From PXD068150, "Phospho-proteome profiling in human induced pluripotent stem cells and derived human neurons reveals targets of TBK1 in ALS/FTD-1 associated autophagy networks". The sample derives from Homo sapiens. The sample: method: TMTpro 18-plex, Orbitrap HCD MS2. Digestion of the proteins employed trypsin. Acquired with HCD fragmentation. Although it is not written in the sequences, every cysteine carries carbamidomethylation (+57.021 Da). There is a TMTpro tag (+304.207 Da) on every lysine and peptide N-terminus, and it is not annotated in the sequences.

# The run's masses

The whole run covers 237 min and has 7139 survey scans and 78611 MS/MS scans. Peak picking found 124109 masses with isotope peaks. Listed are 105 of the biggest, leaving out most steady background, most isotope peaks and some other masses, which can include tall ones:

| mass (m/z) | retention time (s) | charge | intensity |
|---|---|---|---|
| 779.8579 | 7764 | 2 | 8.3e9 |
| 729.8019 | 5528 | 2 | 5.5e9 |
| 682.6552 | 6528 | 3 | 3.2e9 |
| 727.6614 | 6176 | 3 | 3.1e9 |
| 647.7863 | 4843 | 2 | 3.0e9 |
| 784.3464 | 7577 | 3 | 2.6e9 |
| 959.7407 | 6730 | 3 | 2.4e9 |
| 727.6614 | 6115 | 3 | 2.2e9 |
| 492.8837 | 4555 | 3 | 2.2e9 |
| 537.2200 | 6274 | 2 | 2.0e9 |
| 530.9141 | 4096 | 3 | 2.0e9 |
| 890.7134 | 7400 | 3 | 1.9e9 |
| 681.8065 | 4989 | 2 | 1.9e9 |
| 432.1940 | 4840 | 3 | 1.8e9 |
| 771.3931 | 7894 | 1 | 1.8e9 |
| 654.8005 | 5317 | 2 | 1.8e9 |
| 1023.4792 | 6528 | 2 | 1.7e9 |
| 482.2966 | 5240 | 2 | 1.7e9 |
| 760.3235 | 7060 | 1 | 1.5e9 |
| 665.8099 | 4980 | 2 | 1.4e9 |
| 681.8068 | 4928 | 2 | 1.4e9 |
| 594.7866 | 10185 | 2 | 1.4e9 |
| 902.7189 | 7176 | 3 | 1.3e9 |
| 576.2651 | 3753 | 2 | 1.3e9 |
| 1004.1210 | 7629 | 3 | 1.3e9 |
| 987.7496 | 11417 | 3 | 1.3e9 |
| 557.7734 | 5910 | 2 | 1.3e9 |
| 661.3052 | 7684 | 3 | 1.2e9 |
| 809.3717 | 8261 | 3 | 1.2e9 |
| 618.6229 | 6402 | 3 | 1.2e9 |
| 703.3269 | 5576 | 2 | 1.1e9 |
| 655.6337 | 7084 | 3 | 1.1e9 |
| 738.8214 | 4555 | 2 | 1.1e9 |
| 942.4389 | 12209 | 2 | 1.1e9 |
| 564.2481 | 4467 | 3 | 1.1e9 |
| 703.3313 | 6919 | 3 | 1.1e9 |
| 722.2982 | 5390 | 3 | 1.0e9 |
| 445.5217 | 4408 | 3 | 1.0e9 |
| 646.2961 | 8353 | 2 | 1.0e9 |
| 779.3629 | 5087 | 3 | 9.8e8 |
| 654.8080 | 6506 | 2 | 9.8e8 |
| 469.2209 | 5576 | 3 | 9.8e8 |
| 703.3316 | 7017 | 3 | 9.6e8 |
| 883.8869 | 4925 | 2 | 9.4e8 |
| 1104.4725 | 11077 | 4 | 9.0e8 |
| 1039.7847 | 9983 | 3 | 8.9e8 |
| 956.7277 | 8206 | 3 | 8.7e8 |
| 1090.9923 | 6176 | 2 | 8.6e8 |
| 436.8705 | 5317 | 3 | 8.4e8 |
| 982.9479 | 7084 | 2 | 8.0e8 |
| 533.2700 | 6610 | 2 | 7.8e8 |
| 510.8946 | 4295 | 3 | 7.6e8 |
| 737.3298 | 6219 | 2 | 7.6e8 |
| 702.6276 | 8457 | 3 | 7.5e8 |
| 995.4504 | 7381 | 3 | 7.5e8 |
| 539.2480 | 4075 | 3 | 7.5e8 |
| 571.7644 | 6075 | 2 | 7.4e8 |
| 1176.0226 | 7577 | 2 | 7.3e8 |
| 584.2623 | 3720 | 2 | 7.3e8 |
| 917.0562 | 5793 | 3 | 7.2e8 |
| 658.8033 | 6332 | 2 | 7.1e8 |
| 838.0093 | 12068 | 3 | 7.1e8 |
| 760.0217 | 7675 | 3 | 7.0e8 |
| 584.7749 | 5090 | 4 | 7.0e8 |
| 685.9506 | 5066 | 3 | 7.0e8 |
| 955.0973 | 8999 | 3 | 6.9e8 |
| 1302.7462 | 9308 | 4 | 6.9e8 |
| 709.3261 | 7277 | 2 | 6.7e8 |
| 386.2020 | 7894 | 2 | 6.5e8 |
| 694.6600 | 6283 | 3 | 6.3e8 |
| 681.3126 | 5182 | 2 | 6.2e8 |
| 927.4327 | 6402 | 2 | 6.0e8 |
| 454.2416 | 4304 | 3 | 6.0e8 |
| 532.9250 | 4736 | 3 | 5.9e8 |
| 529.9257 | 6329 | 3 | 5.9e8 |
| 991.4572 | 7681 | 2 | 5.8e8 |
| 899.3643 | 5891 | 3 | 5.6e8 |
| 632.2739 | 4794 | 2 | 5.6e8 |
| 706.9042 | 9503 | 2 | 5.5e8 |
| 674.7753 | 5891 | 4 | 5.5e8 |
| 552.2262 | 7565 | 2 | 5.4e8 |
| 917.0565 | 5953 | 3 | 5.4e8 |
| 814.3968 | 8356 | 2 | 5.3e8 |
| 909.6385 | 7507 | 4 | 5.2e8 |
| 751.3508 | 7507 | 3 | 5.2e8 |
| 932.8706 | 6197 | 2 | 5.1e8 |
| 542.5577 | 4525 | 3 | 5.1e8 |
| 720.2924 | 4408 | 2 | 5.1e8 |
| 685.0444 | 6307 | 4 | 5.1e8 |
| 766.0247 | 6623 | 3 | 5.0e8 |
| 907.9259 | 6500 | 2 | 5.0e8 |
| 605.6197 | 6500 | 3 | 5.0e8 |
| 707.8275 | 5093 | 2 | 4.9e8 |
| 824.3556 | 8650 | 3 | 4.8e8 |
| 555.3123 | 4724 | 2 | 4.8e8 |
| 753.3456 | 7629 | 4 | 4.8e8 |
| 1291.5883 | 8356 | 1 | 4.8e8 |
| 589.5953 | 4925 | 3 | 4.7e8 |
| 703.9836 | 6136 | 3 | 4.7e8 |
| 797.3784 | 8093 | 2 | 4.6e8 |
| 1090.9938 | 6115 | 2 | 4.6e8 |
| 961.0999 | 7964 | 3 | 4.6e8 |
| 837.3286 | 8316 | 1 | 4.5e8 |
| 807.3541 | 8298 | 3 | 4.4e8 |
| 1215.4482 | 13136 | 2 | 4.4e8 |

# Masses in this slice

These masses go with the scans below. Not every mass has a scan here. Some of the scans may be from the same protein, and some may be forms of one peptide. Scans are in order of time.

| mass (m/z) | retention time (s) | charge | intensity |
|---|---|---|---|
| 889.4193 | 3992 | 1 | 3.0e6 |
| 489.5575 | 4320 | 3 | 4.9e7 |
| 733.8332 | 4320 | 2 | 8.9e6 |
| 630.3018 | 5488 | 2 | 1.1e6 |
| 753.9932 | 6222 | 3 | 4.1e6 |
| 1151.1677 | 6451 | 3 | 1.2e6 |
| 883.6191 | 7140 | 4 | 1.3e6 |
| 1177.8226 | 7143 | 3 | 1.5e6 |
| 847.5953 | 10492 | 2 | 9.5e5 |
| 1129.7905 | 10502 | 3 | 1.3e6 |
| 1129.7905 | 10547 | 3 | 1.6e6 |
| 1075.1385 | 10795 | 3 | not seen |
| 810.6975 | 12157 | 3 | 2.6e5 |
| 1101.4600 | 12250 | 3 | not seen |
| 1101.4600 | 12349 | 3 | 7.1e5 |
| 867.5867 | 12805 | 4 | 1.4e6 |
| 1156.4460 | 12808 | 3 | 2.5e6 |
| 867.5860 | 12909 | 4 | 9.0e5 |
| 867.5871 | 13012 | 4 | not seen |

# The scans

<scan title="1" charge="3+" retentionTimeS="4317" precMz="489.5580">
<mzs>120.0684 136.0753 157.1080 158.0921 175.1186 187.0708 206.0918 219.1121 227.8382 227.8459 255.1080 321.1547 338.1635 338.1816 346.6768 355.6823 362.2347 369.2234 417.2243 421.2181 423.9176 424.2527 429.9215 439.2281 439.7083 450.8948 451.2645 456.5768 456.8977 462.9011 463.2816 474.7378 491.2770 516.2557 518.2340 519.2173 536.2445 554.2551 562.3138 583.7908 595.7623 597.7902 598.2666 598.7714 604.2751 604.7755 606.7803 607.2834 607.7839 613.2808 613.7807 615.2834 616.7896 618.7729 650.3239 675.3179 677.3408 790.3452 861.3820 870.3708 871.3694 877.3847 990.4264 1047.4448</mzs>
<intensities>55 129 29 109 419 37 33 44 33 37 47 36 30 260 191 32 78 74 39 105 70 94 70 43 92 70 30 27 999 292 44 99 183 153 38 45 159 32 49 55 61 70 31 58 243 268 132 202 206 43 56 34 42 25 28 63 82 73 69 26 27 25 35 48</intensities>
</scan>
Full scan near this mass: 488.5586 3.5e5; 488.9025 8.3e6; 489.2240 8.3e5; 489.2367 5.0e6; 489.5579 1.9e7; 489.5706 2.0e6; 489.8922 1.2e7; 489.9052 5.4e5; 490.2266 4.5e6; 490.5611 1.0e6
Proposed peptides:
- GEADRDT(+79.97)YR: high, 99%
Explained peaks: 175.12 = y1 | 338.18 = y2 | 362.23 = b1 | 491.28 = b2 | 562.31 = b3 | 677.34 = b4 | 417.22 = b5++ | 474.74 = b6++ | 157.11 = y1-H2O | 158.09 = y1-NH3 | 321.15 = y2-NH3 | 421.22 = y3-H3PO4 | 536.24 = y4-H3PO4 | 346.68 = y5-H3PO4++ | 439.71 = y7-H3PO4++ | 516.26 = b7-H3PO4++ | 597.79 = b8-H3PO4++ | 463.28 = a2 | 456.90 = parent-H3PO4+++ | 187.07 = internal-AD | 136.08 = immonium Y

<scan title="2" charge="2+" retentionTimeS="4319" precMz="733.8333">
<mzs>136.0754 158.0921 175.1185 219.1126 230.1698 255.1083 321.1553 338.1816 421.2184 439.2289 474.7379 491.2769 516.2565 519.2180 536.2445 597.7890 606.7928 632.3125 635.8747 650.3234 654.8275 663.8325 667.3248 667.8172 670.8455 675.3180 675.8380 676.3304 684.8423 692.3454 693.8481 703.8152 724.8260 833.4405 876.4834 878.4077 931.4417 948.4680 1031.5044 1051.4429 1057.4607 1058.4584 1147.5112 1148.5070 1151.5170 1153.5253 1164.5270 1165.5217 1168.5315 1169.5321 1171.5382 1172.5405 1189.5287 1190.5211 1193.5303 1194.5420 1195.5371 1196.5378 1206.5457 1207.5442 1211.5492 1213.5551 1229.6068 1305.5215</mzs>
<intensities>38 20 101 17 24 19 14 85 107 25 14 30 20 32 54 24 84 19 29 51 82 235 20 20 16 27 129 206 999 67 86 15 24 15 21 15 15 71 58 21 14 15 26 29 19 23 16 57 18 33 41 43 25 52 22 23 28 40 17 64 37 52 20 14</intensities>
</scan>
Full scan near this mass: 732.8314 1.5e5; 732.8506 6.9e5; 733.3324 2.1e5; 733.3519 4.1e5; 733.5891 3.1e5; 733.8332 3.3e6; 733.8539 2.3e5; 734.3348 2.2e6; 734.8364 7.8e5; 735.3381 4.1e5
Same neutral mass as scan 1, in a different charge state and at about the same time. Recurring here: scan 1's b2, b6++, y1 and y2.
Proposed peptides:
- GEADRDT(+79.97)YR: high, 99%
Explained peaks: 175.12 = y1 | 338.18 = y2 | 491.28 = b2 | 833.44 = b5 | 948.47 = b6 | 474.74 = b6++ | 158.09 = y1-NH3 | 321.16 = y2-NH3 | 421.22 = y3-H3PO4 | 536.24 = y4-H3PO4 | 692.35 = y5-H3PO4 | 878.41 = y7-H3PO4 | 931.44 = b6-NH3 | 1031.50 = b7-H3PO4 | 516.26 = b7-H3PO4++ | 597.79 = b8-H3PO4++ | 684.84 = parent-H3PO4++ | 724.83 = parent-H2O++ | 136.08 = immonium Y

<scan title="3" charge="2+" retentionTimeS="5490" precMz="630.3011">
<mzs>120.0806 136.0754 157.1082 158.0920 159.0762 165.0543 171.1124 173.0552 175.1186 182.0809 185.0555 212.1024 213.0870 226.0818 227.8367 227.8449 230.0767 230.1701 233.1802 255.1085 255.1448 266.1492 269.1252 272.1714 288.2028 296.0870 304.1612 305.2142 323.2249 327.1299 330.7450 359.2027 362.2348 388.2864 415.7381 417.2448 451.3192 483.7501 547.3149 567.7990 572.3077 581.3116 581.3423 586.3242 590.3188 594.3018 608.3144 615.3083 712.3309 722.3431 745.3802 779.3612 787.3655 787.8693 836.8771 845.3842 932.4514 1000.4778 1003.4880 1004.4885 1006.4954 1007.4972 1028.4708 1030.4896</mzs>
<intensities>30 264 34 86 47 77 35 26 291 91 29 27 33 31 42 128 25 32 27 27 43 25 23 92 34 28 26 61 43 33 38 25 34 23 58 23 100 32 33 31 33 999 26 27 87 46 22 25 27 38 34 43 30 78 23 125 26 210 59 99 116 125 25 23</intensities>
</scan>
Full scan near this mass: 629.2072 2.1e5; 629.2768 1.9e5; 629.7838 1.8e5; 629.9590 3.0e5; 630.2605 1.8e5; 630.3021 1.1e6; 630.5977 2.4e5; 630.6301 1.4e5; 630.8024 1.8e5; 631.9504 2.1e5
Proposed peptides:
- GANES(+79.97)LER: low, 60%
Explained peaks: 175.12 = y1 | 304.16 = y2 | 417.24 = y3 | 362.23 = b1 | 547.31 = b3 | 157.11 = y1-H2O | 158.09 = y1-NH3 | 615.31 = y5-H3PO4 | 745.38 = b5-H3PO4 | 581.31 = parent-H3PO4++ | 305.21 = whole tag

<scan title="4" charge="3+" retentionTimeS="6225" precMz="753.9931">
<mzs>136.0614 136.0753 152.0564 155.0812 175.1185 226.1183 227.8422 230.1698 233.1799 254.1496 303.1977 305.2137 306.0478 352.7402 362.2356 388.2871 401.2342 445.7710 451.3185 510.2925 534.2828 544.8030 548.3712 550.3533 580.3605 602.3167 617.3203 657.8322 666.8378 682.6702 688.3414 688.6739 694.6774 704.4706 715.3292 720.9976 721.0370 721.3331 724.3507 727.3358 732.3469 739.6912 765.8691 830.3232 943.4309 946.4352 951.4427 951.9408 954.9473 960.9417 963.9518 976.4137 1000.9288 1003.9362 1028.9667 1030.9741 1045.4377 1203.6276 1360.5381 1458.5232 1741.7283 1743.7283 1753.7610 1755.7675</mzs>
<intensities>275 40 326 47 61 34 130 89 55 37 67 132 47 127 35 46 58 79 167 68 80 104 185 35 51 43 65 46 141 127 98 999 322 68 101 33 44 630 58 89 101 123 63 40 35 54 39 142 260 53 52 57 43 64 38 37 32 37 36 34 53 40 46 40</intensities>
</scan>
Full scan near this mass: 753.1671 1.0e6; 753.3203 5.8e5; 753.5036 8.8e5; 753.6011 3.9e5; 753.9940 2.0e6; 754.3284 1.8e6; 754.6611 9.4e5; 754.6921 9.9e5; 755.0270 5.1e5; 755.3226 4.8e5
Proposed peptides:
- GGDT(+79.97)DEDS(+79.97)EADRPK: high, 99%
Explained peaks: 451.32 = y1 | 548.37 = y2 | 704.47 = y3 | 352.74 = y3++ | 445.77 = y5++ | 510.29 = y6++ | 362.24 = b1 | 534.28 = b3 | 830.32 = b5 | 544.80 = y7-H3PO4++ | 1203.63 = y8-H3PO4 | 602.32 = y8-H3PO4++ | 666.84 = y9-H3PO4++ | 724.35 = y10-H3PO4++ | 1743.73 = y12-H3PO4 | 617.32 = b4-H3PO4 | 732.35 = b5-H3PO4 | 976.41 = b7-H3PO4 | 1458.52 = b11-H3PO4 | 721.33 = parent-H3PO4+++ | 305.21 = whole tag

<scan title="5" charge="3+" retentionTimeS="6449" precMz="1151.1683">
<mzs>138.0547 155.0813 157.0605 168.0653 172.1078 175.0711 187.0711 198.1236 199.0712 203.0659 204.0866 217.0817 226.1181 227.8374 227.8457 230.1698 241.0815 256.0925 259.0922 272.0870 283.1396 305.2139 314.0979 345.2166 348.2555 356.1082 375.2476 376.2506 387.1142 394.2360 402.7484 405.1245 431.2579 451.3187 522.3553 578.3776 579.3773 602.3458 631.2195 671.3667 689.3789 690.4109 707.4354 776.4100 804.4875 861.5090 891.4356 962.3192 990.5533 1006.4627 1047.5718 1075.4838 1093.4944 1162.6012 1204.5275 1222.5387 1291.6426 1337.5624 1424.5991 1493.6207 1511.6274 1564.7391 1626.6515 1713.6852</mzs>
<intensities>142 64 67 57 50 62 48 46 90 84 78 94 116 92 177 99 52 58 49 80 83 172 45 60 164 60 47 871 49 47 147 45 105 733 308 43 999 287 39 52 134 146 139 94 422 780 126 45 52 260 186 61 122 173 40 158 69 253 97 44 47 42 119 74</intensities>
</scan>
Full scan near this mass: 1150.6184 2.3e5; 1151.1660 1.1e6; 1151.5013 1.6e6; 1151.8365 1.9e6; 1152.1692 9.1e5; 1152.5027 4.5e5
Proposed peptides:
- APESSDDSEDSSDSSSGSEEDGEGPQGAK: high, 99%
Explained peaks: 451.32 = y1 | 522.36 = y2 | 579.38 = y3 | 707.44 = y4 | 804.49 = y5 | 402.75 = y5++ | 861.51 = y6 | 431.26 = y6++ | 990.55 = y7 | 1047.57 = y8 | 1162.60 = y9 | 1291.64 = y10 | 1564.74 = y13 | 376.25 = b1 | 602.35 = b3 | 689.38 = b4 | 776.41 = b5 | 891.44 = b6 | 1006.46 = b7 | 1093.49 = b8 | 1222.54 = b9 | 1337.56 = b10 | 1424.60 = b11 | 1511.63 = b12 | 1626.65 = b13 | 1713.69 = b14 | 690.41 = y4-NH3 | 394.24 = y5-NH3++ | 671.37 = b4-H2O | 1075.48 = b8-H2O | 1204.53 = b9-H2O | 1493.62 = b12-H2O | 348.26 = a1 | 155.08 = internal-GP | 157.06 = internal-SS-H2O | 175.07 = internal-SS | 187.07 = internal-GE | 198.12 = internal-PQ-CO | 199.07 = internal-ES-H2O | 203.07 = internal-SD | 217.08 = internal-ES | 226.12 = internal-PQ | 241.08 = internal-EE-H2O | 259.09 = internal-EE | 283.14 = internal-GPQ | 405.12 = internal-SSDD | 631.22 = internal-PESSDD | 305.21 = whole tag

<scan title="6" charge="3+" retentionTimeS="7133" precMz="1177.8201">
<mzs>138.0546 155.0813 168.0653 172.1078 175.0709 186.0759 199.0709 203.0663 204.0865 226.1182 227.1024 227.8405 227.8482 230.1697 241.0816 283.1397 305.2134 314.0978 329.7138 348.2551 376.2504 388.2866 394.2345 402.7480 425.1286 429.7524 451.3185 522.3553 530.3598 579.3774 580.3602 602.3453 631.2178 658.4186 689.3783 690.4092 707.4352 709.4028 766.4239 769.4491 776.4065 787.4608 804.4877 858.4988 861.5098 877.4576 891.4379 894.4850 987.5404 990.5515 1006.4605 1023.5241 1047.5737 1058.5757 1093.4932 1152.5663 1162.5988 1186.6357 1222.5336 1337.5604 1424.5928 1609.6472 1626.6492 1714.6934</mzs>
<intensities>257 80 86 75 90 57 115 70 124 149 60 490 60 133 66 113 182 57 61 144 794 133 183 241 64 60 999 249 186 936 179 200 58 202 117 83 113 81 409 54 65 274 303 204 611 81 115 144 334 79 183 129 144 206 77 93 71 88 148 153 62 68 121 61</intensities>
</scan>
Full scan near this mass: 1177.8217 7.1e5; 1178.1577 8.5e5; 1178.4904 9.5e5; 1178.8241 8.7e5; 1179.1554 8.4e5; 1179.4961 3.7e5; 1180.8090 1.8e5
Proposed peptides:
- APESSDDSEDSSDSSSGS(+79.97)EEDGEGPQGAK: very low, 25%
- APESSDDSEDSSDSS(+79.97)SGSEEDGEGPQGAK: very low, 25%
- APESSDDSEDSSDSSS(+79.97)GSEEDGEGPQGAK: very low, 25%
- APESSDDSEDSSDS(+79.97)SSGSEEDGEGPQGAK: very low, 15%
Positional isomers that this scan does not fully resolve.
Explained peaks (best match): 451.32 = y1 | 522.36 = y2 | 579.38 = y3 | 707.44 = y4 | 804.49 = y5 | 402.75 = y5++ | 861.51 = y6 | 990.55 = y7 | 1047.57 = y8 | 1162.60 = y9 | 376.25 = b1 | 602.35 = b3 | 689.38 = b4 | 776.41 = b5 | 891.44 = b6 | 1006.46 = b7 | 1093.49 = b8 | 1222.53 = b9 | 1337.56 = b10 | 1424.59 = b11 | 1626.65 = b13 | 690.41 = y4-NH3 | 787.46 = y5-NH3 | 394.23 = y5-NH3++ | 1714.69 = y14-NH3 | 348.26 = a1 | 155.08 = internal-GP | 175.07 = internal-SS | 203.07 = internal-SD | 226.12 = internal-PQ | 227.10 = internal-PE | 283.14 = internal-GPQ | 631.22 = internal-PESSDD | 305.21 = whole tag

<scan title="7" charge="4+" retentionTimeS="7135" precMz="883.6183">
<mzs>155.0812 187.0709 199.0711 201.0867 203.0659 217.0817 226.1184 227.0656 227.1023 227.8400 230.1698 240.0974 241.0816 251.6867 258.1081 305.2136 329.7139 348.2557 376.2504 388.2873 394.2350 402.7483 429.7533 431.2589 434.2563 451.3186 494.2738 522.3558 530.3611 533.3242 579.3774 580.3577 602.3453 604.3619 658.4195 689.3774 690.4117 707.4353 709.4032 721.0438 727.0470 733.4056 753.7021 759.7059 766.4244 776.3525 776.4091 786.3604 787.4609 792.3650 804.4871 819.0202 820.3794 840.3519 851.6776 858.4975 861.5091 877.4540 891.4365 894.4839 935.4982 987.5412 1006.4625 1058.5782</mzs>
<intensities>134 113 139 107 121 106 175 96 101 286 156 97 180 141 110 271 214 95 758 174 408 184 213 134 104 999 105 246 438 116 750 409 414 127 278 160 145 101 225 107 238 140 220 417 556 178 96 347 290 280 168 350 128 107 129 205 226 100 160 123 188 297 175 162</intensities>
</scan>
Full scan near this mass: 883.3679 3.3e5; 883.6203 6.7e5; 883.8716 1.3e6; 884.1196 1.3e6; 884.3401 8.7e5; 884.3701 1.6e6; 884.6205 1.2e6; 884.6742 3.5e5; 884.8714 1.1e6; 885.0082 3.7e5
Proposed peptides:
- APESSDDS(+79.97)EDSSDSSSGSEEDGEGPQGAK: very low, 25%
- APESSDDSEDS(+79.97)SDSSSGSEEDGEGPQGAK: very low, 15%
- APESSDDSEDSS(+79.97)DSSSGSEEDGEGPQGAK: very low, 10%
- APESSDDSEDSSDS(+79.97)SSGSEEDGEGPQGAK: very low, 10%
Positional isomers that this scan does not fully resolve.
Explained peaks (best match): 451.32 = y1 | 522.36 = y2 | 579.38 = y3 | 707.44 = y4 | 804.49 = y5 | 402.75 = y5++ | 861.51 = y6 | 431.26 = y6++ | 376.25 = b1 | 602.35 = b3 | 689.38 = b4 | 776.41 = b5 | 891.44 = b6 | 1006.46 = b7 | 690.41 = y4-NH3 | 787.46 = y5-NH3 | 394.24 = y5-NH3++ | 348.26 = a1 | 305.21 = whole tag

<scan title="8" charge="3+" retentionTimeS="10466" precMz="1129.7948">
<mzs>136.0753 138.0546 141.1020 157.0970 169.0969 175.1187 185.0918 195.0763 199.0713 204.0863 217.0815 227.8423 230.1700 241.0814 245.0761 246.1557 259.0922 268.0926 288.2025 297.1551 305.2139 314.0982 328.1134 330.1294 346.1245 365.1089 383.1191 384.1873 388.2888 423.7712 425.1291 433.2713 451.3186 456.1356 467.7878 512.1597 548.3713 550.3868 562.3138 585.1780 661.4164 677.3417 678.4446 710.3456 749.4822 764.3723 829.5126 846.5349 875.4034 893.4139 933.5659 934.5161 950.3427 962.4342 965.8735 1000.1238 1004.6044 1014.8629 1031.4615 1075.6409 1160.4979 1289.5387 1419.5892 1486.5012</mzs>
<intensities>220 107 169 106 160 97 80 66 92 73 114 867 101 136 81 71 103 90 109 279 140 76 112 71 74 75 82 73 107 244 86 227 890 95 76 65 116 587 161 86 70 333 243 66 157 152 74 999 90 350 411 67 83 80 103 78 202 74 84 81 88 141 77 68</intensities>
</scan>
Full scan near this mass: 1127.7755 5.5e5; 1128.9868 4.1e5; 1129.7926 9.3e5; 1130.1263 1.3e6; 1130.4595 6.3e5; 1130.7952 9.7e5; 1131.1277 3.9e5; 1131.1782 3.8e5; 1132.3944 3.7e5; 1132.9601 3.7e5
Proposed peptides:
- QEDSES(+79.97)S(+79.97)EEES(+79.97)DSEEAAASPAQVK: very low, 35%
- QEDSES(+79.97)S(+79.97)EEESDS(+79.97)EEAAASPAQVK: very low, 25%
- QEDSES(+79.97)SEEES(+79.97)DS(+79.97)EEAAASPAQVK: very low, 15%
- QEDSESS(+79.97)EEES(+79.97)DS(+79.97)EEAAASPAQVK: very low, 15%
Positional isomers that this scan does not fully resolve.
Explained peaks (best match): 451.32 = y1 | 550.39 = y2 | 678.44 = y3 | 749.48 = y4 | 846.53 = y5 | 423.77 = y5++ | 933.57 = y6 | 1004.60 = y7 | 1075.64 = y8 | 433.27 = b1 | 562.31 = b2 | 677.34 = b3 | 764.37 = b4 | 893.41 = b5 | 661.42 = y3-NH3 | 829.51 = y5-NH3 | 875.40 = b5-H2O | 962.43 = b6-H3PO4 | 141.10 = internal-PA-CO | 157.10 = internal-SP-CO | 169.10 = internal-PA | 185.09 = internal-SP | 199.07 = internal-SE-H2O | 217.08 = internal-SE | 241.08 = internal-EE-H2O | 245.08 = internal-ED | 259.09 = internal-EE | 297.16 = internal-PAQ | 328.11 = internal-SEE-H2O | 330.13 = internal-EEA | 346.12 = internal-SEE | 384.19 = internal-SPAQ | 305.21 = whole tag

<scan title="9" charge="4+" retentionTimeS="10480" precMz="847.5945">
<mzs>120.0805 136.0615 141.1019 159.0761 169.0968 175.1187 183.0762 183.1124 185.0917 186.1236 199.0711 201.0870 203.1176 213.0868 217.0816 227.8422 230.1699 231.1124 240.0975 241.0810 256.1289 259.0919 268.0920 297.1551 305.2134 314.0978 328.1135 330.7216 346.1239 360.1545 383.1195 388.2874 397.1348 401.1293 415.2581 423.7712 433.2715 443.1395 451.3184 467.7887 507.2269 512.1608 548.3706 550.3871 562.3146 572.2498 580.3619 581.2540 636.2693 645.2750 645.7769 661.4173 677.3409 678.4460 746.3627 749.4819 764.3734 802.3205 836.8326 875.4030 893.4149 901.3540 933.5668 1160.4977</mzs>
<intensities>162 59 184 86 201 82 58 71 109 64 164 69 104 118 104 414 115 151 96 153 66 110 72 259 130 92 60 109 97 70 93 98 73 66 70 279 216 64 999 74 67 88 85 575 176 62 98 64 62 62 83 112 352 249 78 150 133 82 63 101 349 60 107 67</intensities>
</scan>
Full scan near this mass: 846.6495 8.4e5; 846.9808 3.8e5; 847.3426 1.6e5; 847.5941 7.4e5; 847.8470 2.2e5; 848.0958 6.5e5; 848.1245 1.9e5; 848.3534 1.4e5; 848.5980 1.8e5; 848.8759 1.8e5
Proposed peptides:
- QEDSES(+79.97)S(+79.97)EEES(+79.97)DSEEAAASPAQVK: very low, 25%
- QEDSES(+79.97)S(+79.97)EEESDS(+79.97)EEAAASPAQVK: very low, 20%
- QEDSESS(+79.97)EEES(+79.97)DS(+79.97)EEAAASPAQVK: very low, 15%
- QEDSES(+79.97)SEEES(+79.97)DS(+79.97)EEAAASPAQVK: very low, 15%
Positional isomers that this scan does not fully resolve.
Explained peaks (best match): 451.32 = y1 | 550.39 = y2 | 678.45 = y3 | 749.48 = y4 | 423.77 = y5++ | 933.57 = y6 | 433.27 = b1 | 562.31 = b2 | 677.34 = b3 | 764.37 = b4 | 893.41 = b5 | 661.42 = y3-NH3 | 415.26 = y5-NH3++ | 746.36 = b4-H2O | 875.40 = b5-H2O | 141.10 = internal-PA-CO | 159.08 = internal-AS | 169.10 = internal-PA | 183.08 = internal-EA-H2O | 185.09 = internal-SP | 199.07 = internal-SE-H2O | 201.09 = internal-EA | 217.08 = internal-SE | 241.08 = internal-EE-H2O | 256.13 = internal-ASP | 259.09 = internal-EE | 297.16 = internal-PAQ | 328.11 = internal-SEE-H2O | 346.12 = internal-SEE | 305.21 = whole tag

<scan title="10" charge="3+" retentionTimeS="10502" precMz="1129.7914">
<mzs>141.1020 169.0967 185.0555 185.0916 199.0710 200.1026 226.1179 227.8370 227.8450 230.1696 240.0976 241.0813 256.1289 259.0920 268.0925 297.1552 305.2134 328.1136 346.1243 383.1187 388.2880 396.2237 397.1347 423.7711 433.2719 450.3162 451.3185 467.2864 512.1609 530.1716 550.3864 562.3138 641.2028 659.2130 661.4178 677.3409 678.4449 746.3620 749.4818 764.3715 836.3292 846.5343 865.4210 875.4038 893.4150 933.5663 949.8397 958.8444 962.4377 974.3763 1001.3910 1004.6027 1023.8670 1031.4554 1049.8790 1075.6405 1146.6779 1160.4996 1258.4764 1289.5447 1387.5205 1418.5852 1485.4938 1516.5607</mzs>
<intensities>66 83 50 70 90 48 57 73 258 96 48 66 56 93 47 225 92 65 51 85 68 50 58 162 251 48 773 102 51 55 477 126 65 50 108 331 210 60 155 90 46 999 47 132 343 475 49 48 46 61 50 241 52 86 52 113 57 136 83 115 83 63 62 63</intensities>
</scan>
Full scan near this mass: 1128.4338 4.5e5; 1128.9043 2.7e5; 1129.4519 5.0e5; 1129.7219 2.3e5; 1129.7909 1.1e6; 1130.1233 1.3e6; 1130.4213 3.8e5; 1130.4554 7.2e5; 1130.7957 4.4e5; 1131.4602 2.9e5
Proposed peptides:
- QEDSES(+79.97)S(+79.97)EEES(+79.97)DSEEAAASPAQVK: low, 50%
- QEDSES(+79.97)S(+79.97)EEESDS(+79.97)EEAAASPAQVK: low, 45%
Positional isomers that this scan does not fully resolve.
Explained peaks (best match): 451.32 = y1 | 550.39 = y2 | 678.44 = y3 | 749.48 = y4 | 846.53 = y5 | 423.77 = y5++ | 933.57 = y6 | 467.29 = y6++ | 1004.60 = y7 | 1075.64 = y8 | 1146.68 = y9 | 433.27 = b1 | 562.31 = b2 | 677.34 = b3 | 764.37 = b4 | 893.42 = b5 | 1485.49 = b9 | 661.42 = y3-NH3 | 746.36 = b4-H2O | 875.40 = b5-H2O | 962.44 = b6-H3PO4 | 1258.48 = b8-H3PO4 | 1387.52 = b9-H3PO4 | 1516.56 = b10-H3PO4 | 865.42 = a5 | 141.10 = internal-PA-CO | 169.10 = internal-PA | 185.09 = internal-SP | 200.10 = internal-AQ | 241.08 = internal-EE-H2O | 256.13 = internal-ASP | 259.09 = internal-EE | 297.16 = internal-PAQ | 328.11 = internal-SEE-H2O | 346.12 = internal-SEE | 396.22 = internal-PAQV | 305.21 = whole tag

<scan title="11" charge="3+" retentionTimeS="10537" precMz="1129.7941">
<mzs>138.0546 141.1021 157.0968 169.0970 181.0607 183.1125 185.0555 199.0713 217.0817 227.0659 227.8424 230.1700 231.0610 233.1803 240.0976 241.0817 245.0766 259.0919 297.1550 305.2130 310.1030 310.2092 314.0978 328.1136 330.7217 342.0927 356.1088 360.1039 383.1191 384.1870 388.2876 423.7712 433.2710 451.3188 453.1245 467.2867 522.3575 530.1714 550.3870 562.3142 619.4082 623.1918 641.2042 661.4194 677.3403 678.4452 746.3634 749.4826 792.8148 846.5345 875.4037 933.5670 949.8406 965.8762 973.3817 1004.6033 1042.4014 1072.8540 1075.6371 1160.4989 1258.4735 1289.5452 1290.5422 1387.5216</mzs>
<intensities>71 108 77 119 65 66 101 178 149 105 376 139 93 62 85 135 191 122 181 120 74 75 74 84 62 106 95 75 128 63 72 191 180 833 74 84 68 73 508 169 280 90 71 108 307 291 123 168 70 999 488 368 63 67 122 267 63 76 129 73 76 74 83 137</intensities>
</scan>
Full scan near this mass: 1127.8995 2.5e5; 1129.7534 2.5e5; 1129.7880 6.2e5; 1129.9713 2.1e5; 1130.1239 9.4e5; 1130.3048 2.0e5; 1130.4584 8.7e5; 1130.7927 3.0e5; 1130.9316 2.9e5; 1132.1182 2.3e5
Proposed peptides:
- QEDS(+79.97)ES(+79.97)SEEES(+79.97)DSEEAAASPAQVK: very low, 35%
- QEDS(+79.97)ES(+79.97)SEEESDS(+79.97)EEAAASPAQVK: very low, 30%
- QEDS(+79.97)ESS(+79.97)EEES(+79.97)DSEEAAASPAQVK: very low, 15%
- QEDS(+79.97)ESS(+79.97)EEESDS(+79.97)EEAAASPAQVK: very low, 15%
Positional isomers that this scan does not fully resolve.
Explained peaks (best match): 451.32 = y1 | 550.39 = y2 | 678.45 = y3 | 749.48 = y4 | 846.53 = y5 | 423.77 = y5++ | 933.57 = y6 | 467.29 = y6++ | 1004.60 = y7 | 1075.64 = y8 | 433.27 = b1 | 562.31 = b2 | 677.34 = b3 | 973.38 = b5 | 661.42 = y3-NH3 | 746.36 = b4-H3PO4 | 875.40 = b5-H3PO4 | 1042.40 = b6-H3PO4 | 1258.47 = b8-H3PO4 | 1387.52 = b9-H3PO4 | 141.10 = internal-PA-CO | 169.10 = internal-PA | 199.07 = internal-SE-H2O | 217.08 = internal-SE | 227.07 = internal-ED-H2O | 241.08 = internal-EE-H2O | 245.08 = internal-ED | 259.09 = internal-EE | 297.16 = internal-PAQ | 384.19 = internal-SPAQ | 305.21 = whole tag

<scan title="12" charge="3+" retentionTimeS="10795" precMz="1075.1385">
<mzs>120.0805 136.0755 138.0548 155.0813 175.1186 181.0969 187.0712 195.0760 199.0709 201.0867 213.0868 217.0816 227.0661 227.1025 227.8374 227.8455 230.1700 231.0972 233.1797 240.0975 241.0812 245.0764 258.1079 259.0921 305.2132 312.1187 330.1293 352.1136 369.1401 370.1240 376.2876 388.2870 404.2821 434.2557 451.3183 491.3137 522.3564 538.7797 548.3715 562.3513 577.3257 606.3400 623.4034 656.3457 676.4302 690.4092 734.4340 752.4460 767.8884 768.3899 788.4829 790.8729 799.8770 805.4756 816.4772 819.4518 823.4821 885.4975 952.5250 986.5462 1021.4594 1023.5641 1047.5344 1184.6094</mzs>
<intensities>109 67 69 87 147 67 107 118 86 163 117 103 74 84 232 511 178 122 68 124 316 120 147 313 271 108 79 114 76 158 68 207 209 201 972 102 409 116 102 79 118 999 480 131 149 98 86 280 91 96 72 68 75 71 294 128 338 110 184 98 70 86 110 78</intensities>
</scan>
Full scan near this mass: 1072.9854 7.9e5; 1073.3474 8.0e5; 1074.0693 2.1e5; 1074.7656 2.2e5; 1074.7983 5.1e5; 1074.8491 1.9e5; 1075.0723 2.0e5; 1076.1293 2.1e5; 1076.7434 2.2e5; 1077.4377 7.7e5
Proposed peptides:
- VSDPIS(+79.97)TS(+79.97)ESSEEEEEAEAETAK picked at isotope +1: very low, 25%
- VSDPIS(+79.97)TSES(+79.97)SEEEEEAEAETAK picked at isotope +1: very low, 20%
- VSDPIS(+79.97)TSESS(+79.97)EEEEEAEAETAK picked at isotope +1: very low, 15%
- VSDPIST(+79.97)S(+79.97)ESSEEEEEAEAETAK picked at isotope +1: very low, 10%
Positional isomers that this scan does not fully resolve.
Explained peaks (best match): 451.32 = y1 | 522.36 = y2 | 623.40 = y3 | 752.45 = y4 | 823.48 = y5 | 952.53 = y6 | 1023.56 = y7 | 404.28 = b1 | 491.31 = b2 | 606.34 = b3 | 816.48 = b5 | 734.43 = y4-H2O | 805.48 = y5-H2O | 885.50 = b6-H3PO4 | 986.55 = b7-H3PO4 | 376.29 = a1 | 788.48 = a5 | 199.07 = internal-ES-H2O | 201.09 = internal-EA | 213.09 = internal-DP | 217.08 = internal-ES | 231.10 = internal-ET | 241.08 = internal-EE-H2O | 259.09 = internal-EE | 312.12 = internal-EEA-H2O | 330.13 = internal-EEA | 305.21 = whole tag

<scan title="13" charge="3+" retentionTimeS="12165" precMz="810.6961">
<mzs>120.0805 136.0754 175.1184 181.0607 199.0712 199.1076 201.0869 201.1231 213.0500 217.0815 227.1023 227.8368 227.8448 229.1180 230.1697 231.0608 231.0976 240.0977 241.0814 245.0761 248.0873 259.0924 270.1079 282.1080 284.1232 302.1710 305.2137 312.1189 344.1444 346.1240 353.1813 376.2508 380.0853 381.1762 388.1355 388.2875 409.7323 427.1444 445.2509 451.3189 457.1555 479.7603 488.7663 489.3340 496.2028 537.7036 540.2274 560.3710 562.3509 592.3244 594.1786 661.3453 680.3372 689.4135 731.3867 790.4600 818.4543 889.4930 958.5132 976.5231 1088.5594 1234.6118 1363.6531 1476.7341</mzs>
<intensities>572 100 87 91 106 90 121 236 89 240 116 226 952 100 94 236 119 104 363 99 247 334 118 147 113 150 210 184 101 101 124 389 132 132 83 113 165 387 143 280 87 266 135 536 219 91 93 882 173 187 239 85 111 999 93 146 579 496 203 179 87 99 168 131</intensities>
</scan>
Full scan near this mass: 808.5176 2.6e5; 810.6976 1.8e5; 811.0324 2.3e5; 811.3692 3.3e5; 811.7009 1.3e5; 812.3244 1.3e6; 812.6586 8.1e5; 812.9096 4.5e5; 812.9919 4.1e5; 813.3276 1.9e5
Proposed peptides:
- ALAEEASEEELPS(+79.97)DVDLND: high, 99%
Explained peaks: 248.09 = y2 | 376.25 = b1 | 489.33 = b2 | 560.37 = b3 | 689.41 = b4 | 818.45 = b5 | 889.49 = b6 | 976.52 = b7 | 1234.61 = b9 | 1363.65 = b10 | 1476.73 = b11 | 231.06 = y2-NH3 | 344.14 = y3-NH3 | 958.51 = b7-H2O | 790.46 = a5 | 346.12 = internal-SEE | 380.09 = internal-PS(+79.97)D | 388.14 = internal-EEE | 594.18 = internal-PS(+79.97)DVD | 305.21 = whole tag

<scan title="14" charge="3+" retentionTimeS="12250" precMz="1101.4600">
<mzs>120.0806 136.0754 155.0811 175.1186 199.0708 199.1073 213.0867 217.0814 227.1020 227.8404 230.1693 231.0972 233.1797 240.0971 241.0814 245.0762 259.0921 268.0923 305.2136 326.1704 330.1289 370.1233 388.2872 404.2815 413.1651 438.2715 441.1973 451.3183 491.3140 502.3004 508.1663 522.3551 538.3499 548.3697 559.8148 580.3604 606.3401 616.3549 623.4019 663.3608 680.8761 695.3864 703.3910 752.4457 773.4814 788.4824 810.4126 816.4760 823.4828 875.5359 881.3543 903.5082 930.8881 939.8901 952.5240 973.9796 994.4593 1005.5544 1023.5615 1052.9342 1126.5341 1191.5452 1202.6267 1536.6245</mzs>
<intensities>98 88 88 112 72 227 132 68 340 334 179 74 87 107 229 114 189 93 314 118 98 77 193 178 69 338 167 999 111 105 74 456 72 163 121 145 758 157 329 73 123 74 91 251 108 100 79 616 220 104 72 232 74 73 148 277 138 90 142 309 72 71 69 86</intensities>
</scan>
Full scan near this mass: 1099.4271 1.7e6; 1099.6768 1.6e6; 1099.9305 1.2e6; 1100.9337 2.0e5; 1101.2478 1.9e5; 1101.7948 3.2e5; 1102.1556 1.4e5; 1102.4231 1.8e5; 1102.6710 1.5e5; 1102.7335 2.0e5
Proposed peptides:
- VSDPISTS(+79.97)ES(+79.97)S(+79.97)EEEEEAEAETAK: low, 45%
- VSDPIST(+79.97)SES(+79.97)S(+79.97)EEEEEAEAETAK: very low, 35%
- VSDPIST(+79.97)S(+79.97)ES(+79.97)SEEEEEAEAETAK: very low, 5%
- VSDPIST(+79.97)S(+79.97)ESS(+79.97)EEEEEAEAETAK: very low, 5%
Positional isomers that this scan does not fully resolve.
Explained peaks (best match): 451.32 = y1 | 522.36 = y2 | 623.40 = y3 | 752.45 = y4 | 823.48 = y5 | 952.52 = y6 | 1023.56 = y7 | 404.28 = b1 | 491.31 = b2 | 606.34 = b3 | 703.39 = b4 | 816.48 = b5 | 903.51 = b6 | 1005.55 = y7-H2O | 1202.63 = b9-H3PO4 | 1536.62 = b11-H3PO4 | 788.48 = a5 | 213.09 = internal-DP | 231.10 = internal-ET | 241.08 = internal-EE-H2O | 259.09 = internal-EE | 326.17 = internal-DPI | 330.13 = internal-EEA | 305.21 = whole tag

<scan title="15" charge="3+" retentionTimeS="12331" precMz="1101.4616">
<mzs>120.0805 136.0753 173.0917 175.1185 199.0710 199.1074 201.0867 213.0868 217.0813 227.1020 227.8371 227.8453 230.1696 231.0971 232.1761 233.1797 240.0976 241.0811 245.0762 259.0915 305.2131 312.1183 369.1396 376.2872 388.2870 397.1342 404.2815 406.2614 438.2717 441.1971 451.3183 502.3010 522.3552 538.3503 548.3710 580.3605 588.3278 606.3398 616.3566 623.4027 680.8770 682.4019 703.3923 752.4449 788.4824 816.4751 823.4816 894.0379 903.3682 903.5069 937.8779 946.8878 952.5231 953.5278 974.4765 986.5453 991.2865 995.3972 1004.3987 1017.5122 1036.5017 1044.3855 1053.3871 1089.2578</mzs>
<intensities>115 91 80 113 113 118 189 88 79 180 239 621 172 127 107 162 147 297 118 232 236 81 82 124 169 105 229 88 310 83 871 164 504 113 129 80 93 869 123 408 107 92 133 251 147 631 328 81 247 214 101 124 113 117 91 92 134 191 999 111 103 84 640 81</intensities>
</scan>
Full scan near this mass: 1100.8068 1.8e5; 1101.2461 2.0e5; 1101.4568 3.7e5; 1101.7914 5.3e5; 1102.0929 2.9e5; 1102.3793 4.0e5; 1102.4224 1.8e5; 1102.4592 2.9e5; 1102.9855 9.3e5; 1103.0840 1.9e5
Proposed peptides:
- VSDPIST(+79.97)S(+79.97)ES(+79.97)SEEEEEAEAETAK: very low, 25%
- VSDPIST(+79.97)SES(+79.97)S(+79.97)EEEEEAEAETAK: very low, 25%
- VSDPIST(+79.97)S(+79.97)ESS(+79.97)EEEEEAEAETAK: very low, 20%
- VSDPISTS(+79.97)ES(+79.97)S(+79.97)EEEEEAEAETAK: very low, 20%
Positional isomers that this scan does not fully resolve.
Explained peaks (best match): 451.32 = y1 | 522.36 = y2 | 623.40 = y3 | 752.44 = y4 | 823.48 = y5 | 952.52 = y6 | 404.28 = b1 | 606.34 = b3 | 703.39 = b4 | 816.48 = b5 | 903.51 = b6 | 588.33 = b3-H2O | 986.55 = b7-H3PO4 | 376.29 = a1 | 788.48 = a5 | 305.21 = whole tag | 953.53 = y6 isotope

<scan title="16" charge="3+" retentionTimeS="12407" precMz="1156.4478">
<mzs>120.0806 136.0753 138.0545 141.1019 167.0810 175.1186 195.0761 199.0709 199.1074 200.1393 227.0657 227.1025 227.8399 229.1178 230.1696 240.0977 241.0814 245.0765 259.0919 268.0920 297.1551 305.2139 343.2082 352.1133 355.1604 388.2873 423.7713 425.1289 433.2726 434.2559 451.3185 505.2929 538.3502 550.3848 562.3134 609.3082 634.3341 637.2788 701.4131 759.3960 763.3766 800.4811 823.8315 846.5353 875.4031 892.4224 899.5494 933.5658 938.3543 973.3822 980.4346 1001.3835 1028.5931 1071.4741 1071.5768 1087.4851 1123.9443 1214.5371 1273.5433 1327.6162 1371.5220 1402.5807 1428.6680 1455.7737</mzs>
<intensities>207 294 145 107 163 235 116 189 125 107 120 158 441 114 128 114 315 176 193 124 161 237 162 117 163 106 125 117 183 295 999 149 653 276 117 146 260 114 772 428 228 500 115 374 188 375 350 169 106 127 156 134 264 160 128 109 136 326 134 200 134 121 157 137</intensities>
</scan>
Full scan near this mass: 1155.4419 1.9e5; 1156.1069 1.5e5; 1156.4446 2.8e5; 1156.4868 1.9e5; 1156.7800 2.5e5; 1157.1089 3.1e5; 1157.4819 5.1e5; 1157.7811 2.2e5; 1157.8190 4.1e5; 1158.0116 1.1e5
Proposed peptides:
- QEDS(+79.97)ES(+79.97)S(+79.97)EEES(+79.97)DSEEAAASPAQVK: very low, 25%
- QEDS(+79.97)ES(+79.97)S(+79.97)EEESDS(+79.97)EEAAASPAQVK: very low, 20%
- QEDS(+79.97)ESS(+79.97)EEES(+79.97)DS(+79.97)EEAAASPAQVK: very low, 15%
- QEDS(+79.97)ES(+79.97)SEEES(+79.97)DS(+79.97)EEAAASPAQVK: very low, 10%
Positional isomers that this scan does not fully resolve.
Explained peaks (best match): 451.32 = y1 | 550.38 = y2 | 846.54 = y5 | 423.77 = y5++ | 933.57 = y6 | 433.27 = b1 | 562.31 = b2 | 973.38 = b5 | 875.40 = b5-H3PO4 | 305.21 = whole tag

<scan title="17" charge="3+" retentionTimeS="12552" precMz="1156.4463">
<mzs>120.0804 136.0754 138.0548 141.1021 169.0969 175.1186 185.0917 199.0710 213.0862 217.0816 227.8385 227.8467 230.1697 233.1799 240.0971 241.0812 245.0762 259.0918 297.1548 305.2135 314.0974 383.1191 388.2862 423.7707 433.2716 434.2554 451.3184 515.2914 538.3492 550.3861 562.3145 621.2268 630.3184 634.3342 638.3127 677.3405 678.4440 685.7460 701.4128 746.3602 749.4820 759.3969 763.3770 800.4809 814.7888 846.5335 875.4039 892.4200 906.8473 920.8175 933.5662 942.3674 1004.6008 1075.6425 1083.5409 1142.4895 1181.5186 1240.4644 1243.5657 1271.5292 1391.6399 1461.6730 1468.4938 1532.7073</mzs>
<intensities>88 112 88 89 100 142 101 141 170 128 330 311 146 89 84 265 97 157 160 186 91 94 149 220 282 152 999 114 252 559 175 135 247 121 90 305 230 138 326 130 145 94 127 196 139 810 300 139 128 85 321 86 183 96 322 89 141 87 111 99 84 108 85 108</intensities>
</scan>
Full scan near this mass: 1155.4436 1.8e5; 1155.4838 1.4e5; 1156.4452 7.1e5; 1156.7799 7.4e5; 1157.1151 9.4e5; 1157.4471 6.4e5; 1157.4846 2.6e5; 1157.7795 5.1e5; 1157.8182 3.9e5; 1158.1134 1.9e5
Proposed peptides:
- QEDS(+79.97)ES(+79.97)S(+79.97)EEES(+79.97)DSEEAAASPAQVK: very low, 35%
- QEDS(+79.97)ES(+79.97)S(+79.97)EEESDS(+79.97)EEAAASPAQVK: very low, 25%
- QEDS(+79.97)ES(+79.97)SEEES(+79.97)DS(+79.97)EEAAASPAQVK: very low, 20%
- QEDS(+79.97)ESS(+79.97)EEES(+79.97)DS(+79.97)EEAAASPAQVK: very low, 20%
Positional isomers that this scan does not fully resolve.
Explained peaks (best match): 451.32 = y1 | 550.39 = y2 | 678.44 = y3 | 749.48 = y4 | 846.53 = y5 | 423.77 = y5++ | 933.57 = y6 | 1004.60 = y7 | 1075.64 = y8 | 433.27 = b1 | 562.31 = b2 | 677.34 = b3 | 746.36 = b4-H3PO4 | 875.40 = b5-H3PO4 | 141.10 = internal-PA-CO | 169.10 = internal-PA | 185.09 = internal-SP | 199.07 = internal-SE-H2O | 217.08 = internal-SE | 241.08 = internal-EE-H2O | 245.08 = internal-ED | 259.09 = internal-EE | 297.15 = internal-PAQ | 305.21 = whole tag

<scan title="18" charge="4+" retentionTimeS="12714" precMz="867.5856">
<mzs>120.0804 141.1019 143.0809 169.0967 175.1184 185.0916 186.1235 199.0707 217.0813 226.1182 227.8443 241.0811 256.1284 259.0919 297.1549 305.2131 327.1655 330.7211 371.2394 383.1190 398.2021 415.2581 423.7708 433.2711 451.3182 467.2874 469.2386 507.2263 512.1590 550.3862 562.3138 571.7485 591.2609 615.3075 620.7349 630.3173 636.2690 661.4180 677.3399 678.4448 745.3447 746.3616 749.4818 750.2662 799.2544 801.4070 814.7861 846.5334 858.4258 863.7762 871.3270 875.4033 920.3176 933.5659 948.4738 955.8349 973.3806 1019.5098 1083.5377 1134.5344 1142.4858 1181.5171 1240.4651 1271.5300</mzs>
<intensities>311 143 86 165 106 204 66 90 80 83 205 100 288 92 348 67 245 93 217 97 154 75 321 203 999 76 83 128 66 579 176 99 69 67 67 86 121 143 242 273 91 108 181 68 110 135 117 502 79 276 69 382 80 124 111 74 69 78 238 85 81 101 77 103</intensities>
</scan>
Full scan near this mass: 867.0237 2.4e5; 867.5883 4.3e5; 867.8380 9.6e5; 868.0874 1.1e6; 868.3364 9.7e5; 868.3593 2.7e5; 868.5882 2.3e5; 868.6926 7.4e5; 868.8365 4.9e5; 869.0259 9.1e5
Proposed peptides:
- QEDS(+79.97)ES(+79.97)S(+79.97)EEES(+79.97)DSEEAAASPAQVK: very low, 30%
- QEDS(+79.97)ES(+79.97)S(+79.97)EEESDS(+79.97)EEAAASPAQVK: very low, 25%
- QEDS(+79.97)ES(+79.97)SEEES(+79.97)DS(+79.97)EEAAASPAQVK: very low, 15%
- QEDS(+79.97)ESS(+79.97)EEES(+79.97)DS(+79.97)EEAAASPAQVK: very low, 15%
Positional isomers that this scan does not fully resolve.
Explained peaks (best match): 451.32 = y1 | 550.39 = y2 | 678.44 = y3 | 749.48 = y4 | 846.53 = y5 | 423.77 = y5++ | 933.57 = y6 | 467.29 = y6++ | 433.27 = b1 | 562.31 = b2 | 677.34 = b3 | 973.38 = b5 | 661.42 = y3-NH3 | 415.26 = y5-NH3++ | 746.36 = b4-H3PO4 | 875.40 = b5-H3PO4 | 141.10 = internal-PA-CO | 143.08 = internal-AA | 169.10 = internal-PA | 185.09 = internal-SP | 199.07 = internal-SE-H2O | 217.08 = internal-SE | 241.08 = internal-EE-H2O | 256.13 = internal-ASP | 259.09 = internal-EE | 297.15 = internal-PAQ | 327.17 = internal-AASP | 305.21 = whole tag

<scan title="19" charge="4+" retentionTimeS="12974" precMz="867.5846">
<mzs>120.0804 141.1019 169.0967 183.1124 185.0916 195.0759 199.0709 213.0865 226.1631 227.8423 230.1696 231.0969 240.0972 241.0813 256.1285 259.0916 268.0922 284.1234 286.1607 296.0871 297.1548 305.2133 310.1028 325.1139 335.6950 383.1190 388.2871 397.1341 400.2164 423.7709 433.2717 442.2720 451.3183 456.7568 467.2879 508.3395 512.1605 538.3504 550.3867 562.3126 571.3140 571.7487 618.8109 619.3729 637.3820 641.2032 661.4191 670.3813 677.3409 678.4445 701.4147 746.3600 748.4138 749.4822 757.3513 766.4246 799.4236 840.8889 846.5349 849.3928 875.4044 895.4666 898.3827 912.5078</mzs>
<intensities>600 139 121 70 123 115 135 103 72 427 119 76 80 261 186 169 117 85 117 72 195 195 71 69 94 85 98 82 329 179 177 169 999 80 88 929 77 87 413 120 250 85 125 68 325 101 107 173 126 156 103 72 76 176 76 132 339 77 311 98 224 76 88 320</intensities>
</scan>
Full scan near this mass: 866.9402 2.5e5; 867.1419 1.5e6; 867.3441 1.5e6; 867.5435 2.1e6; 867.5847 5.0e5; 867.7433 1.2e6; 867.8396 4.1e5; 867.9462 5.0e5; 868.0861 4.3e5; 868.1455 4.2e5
Proposed peptides:
- QEDS(+79.97)ES(+79.97)S(+79.97)EEES(+79.97)DSEEAAASPAQVK: very low, 15%
- QEDS(+79.97)ES(+79.97)S(+79.97)EEESDS(+79.97)EEAAASPAQVK: very low, 15%
- QEDS(+79.97)ES(+79.97)SEEES(+79.97)DS(+79.97)EEAAASPAQVK: very low, 10%
- QEDS(+79.97)ESS(+79.97)EEES(+79.97)DS(+79.97)EEAAASPAQVK: very low, 10%
Positional isomers that this scan does not fully resolve.
Explained peaks (best match): 451.32 = y1 | 226.16 = y1++ | 550.39 = y2 | 678.44 = y3 | 749.48 = y4 | 846.53 = y5 | 423.77 = y5++ | 467.29 = y6++ | 433.27 = b1 | 562.31 = b2 | 677.34 = b3 | 661.42 = y3-NH3 | 746.36 = b4-H3PO4 | 875.40 = b5-H3PO4 | 256.13 = internal-ASP | 297.15 = internal-PAQ | 305.21 = whole tag

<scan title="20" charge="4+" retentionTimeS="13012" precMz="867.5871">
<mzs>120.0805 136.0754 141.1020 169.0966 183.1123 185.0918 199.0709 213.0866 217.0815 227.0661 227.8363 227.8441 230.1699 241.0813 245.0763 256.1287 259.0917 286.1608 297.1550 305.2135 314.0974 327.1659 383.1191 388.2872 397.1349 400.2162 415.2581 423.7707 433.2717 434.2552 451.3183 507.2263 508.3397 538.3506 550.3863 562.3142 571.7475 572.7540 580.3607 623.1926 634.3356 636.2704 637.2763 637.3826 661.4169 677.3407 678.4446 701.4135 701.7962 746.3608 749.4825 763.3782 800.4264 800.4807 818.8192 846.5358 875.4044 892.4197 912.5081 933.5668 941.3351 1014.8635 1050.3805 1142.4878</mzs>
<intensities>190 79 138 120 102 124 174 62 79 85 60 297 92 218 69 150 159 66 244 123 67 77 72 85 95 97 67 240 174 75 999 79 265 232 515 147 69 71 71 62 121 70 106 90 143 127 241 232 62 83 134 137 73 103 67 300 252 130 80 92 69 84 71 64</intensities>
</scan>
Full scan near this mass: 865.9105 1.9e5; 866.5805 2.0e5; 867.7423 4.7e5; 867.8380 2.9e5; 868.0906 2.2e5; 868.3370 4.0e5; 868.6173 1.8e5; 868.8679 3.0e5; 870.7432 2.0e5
Proposed peptides:
- QEDS(+79.97)ES(+79.97)S(+79.97)EEES(+79.97)DSEEAAASPAQVK: very low, 20%
- QEDS(+79.97)ES(+79.97)S(+79.97)EEESDS(+79.97)EEAAASPAQVK: very low, 20%
- QEDS(+79.97)ES(+79.97)SEEES(+79.97)DS(+79.97)EEAAASPAQVK: very low, 15%
- QEDS(+79.97)ESS(+79.97)EEES(+79.97)DS(+79.97)EEAAASPAQVK: very low, 15%
Positional isomers that this scan does not fully resolve.
Explained peaks (best match): 451.32 = y1 | 550.39 = y2 | 678.44 = y3 | 749.48 = y4 | 846.54 = y5 | 423.77 = y5++ | 933.57 = y6 | 433.27 = b1 | 562.31 = b2 | 677.34 = b3 | 661.42 = y3-NH3 | 415.26 = y5-NH3++ | 746.36 = b4-H3PO4 | 875.40 = b5-H3PO4 | 256.13 = internal-ASP | 297.16 = internal-PAQ | 327.17 = internal-AASP | 305.21 = whole tag

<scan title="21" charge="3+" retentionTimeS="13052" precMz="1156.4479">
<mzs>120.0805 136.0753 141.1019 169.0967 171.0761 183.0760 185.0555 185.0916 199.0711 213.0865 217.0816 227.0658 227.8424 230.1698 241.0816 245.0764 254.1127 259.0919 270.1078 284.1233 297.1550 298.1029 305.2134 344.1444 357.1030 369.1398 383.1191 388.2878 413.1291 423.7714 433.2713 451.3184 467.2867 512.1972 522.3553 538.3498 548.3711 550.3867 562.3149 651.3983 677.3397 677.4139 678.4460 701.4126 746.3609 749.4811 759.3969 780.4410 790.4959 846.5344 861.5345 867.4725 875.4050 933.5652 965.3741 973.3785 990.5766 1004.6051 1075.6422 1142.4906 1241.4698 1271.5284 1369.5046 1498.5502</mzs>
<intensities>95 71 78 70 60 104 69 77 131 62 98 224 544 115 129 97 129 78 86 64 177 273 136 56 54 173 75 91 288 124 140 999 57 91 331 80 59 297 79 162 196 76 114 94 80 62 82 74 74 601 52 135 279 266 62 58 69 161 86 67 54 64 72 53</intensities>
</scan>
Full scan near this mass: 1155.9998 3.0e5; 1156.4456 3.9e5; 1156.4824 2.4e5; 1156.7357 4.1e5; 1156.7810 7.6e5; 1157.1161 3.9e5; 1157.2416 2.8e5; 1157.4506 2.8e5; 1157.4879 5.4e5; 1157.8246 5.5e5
Proposed peptides:
- QEDS(+79.97)ES(+79.97)S(+79.97)EEES(+79.97)DSEEAAASPAQVK: very low, 35%
- QEDS(+79.97)ES(+79.97)S(+79.97)EEESDS(+79.97)EEAAASPAQVK: very low, 25%
- QEDS(+79.97)ES(+79.97)SEEES(+79.97)DS(+79.97)EEAAASPAQVK: very low, 20%
- QEDS(+79.97)ESS(+79.97)EEES(+79.97)DS(+79.97)EEAAASPAQVK: very low, 15%
Positional isomers that this scan does not fully resolve.
Explained peaks (best match): 451.32 = y1 | 550.39 = y2 | 678.45 = y3 | 749.48 = y4 | 846.53 = y5 | 423.77 = y5++ | 933.57 = y6 | 467.29 = y6++ | 1004.61 = y7 | 1075.64 = y8 | 433.27 = b1 | 562.31 = b2 | 677.34 = b3 | 973.38 = b5 | 746.36 = b4-H3PO4 | 875.41 = b5-H3PO4 | 297.16 = internal-PAQ | 305.21 = whole tag

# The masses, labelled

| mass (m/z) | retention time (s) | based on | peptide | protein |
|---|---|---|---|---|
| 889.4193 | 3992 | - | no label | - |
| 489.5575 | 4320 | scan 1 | GEADRDT(+79.97)YR | RPS10 |
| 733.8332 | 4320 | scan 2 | GEADRDT(+79.97)YR | RPS10 |
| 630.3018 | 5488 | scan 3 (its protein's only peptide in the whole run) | GANES(+79.97)LER (uncertain) | INA, if the peptide is right (rests on one peptide) |
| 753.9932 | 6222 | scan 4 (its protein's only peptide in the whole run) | GGDT(+79.97)DEDS(+79.97)EADRPK | NAP1L2 (rests on one peptide) |
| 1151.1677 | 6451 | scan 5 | APESSDDSEDSSDSSSGSEEDGEGPQGAK | TCOF1 |
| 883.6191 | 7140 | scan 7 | APESSDDS(+79.97)EDSSDSSSGSEEDGEGPQGAK (only a guess) | TCOF1, if the peptide is right |
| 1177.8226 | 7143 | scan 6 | APESSDDSEDSSDSSSGS(+79.97)EEDGEGPQGAK (site uncertain) | TCOF1 |
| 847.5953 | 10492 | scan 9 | QEDSES(+79.97)S(+79.97)EEES(+79.97)DSEEAAASPAQVK (only a guess) | TCOF1, if the peptide is right |
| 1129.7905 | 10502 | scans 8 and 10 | QEDSES(+79.97)S(+79.97)EEES(+79.97)DSEEAAASPAQVK (site uncertain) | TCOF1 |
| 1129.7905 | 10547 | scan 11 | QEDS(+79.97)ES(+79.97)SEEES(+79.97)DSEEAAASPAQVK (site uncertain) | TCOF1 |
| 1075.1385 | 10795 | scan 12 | VSDPIS(+79.97)TS(+79.97)ESSEEEEEAEAETAK picked at isotope +1 (only a guess) | TCOF1, if the peptide is right |
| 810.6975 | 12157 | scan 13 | ALAEEASEEELPS(+79.97)DVDLND | ESF1 |
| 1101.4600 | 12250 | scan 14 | VSDPISTS(+79.97)ES(+79.97)S(+79.97)EEEEEAEAETAK (site uncertain) | TCOF1 |
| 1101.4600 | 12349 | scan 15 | VSDPIST(+79.97)S(+79.97)ES(+79.97)SEEEEEAEAETAK (site uncertain) | TCOF1 |
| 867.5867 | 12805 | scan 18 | QEDS(+79.97)ES(+79.97)S(+79.97)EEES(+79.97)DSEEAAASPAQVK (site uncertain) | TCOF1 |
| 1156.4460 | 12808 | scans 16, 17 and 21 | QEDS(+79.97)ES(+79.97)S(+79.97)EEES(+79.97)DSEEAAASPAQVK (site uncertain) | TCOF1 |
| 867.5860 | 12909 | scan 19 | QEDS(+79.97)ES(+79.97)S(+79.97)EEES(+79.97)DSEEAAASPAQVK (only a guess) | TCOF1, if the peptide is right |
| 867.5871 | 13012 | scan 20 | QEDS(+79.97)ES(+79.97)S(+79.97)EEES(+79.97)DSEEAAASPAQVK (only a guess) | TCOF1, if the peptide is right |

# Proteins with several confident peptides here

- Scans 5, 6, 8, 10, 11, 14, 15, 17, 18 and 21: 3 peptides of Treacle protein (TCOF1, Q13428). These scans cover residues 78-100, 759-782 and 1139-1167 of its 1488 residues. Scans 7, 9, 12, 16, 19 and 20 may belong here too.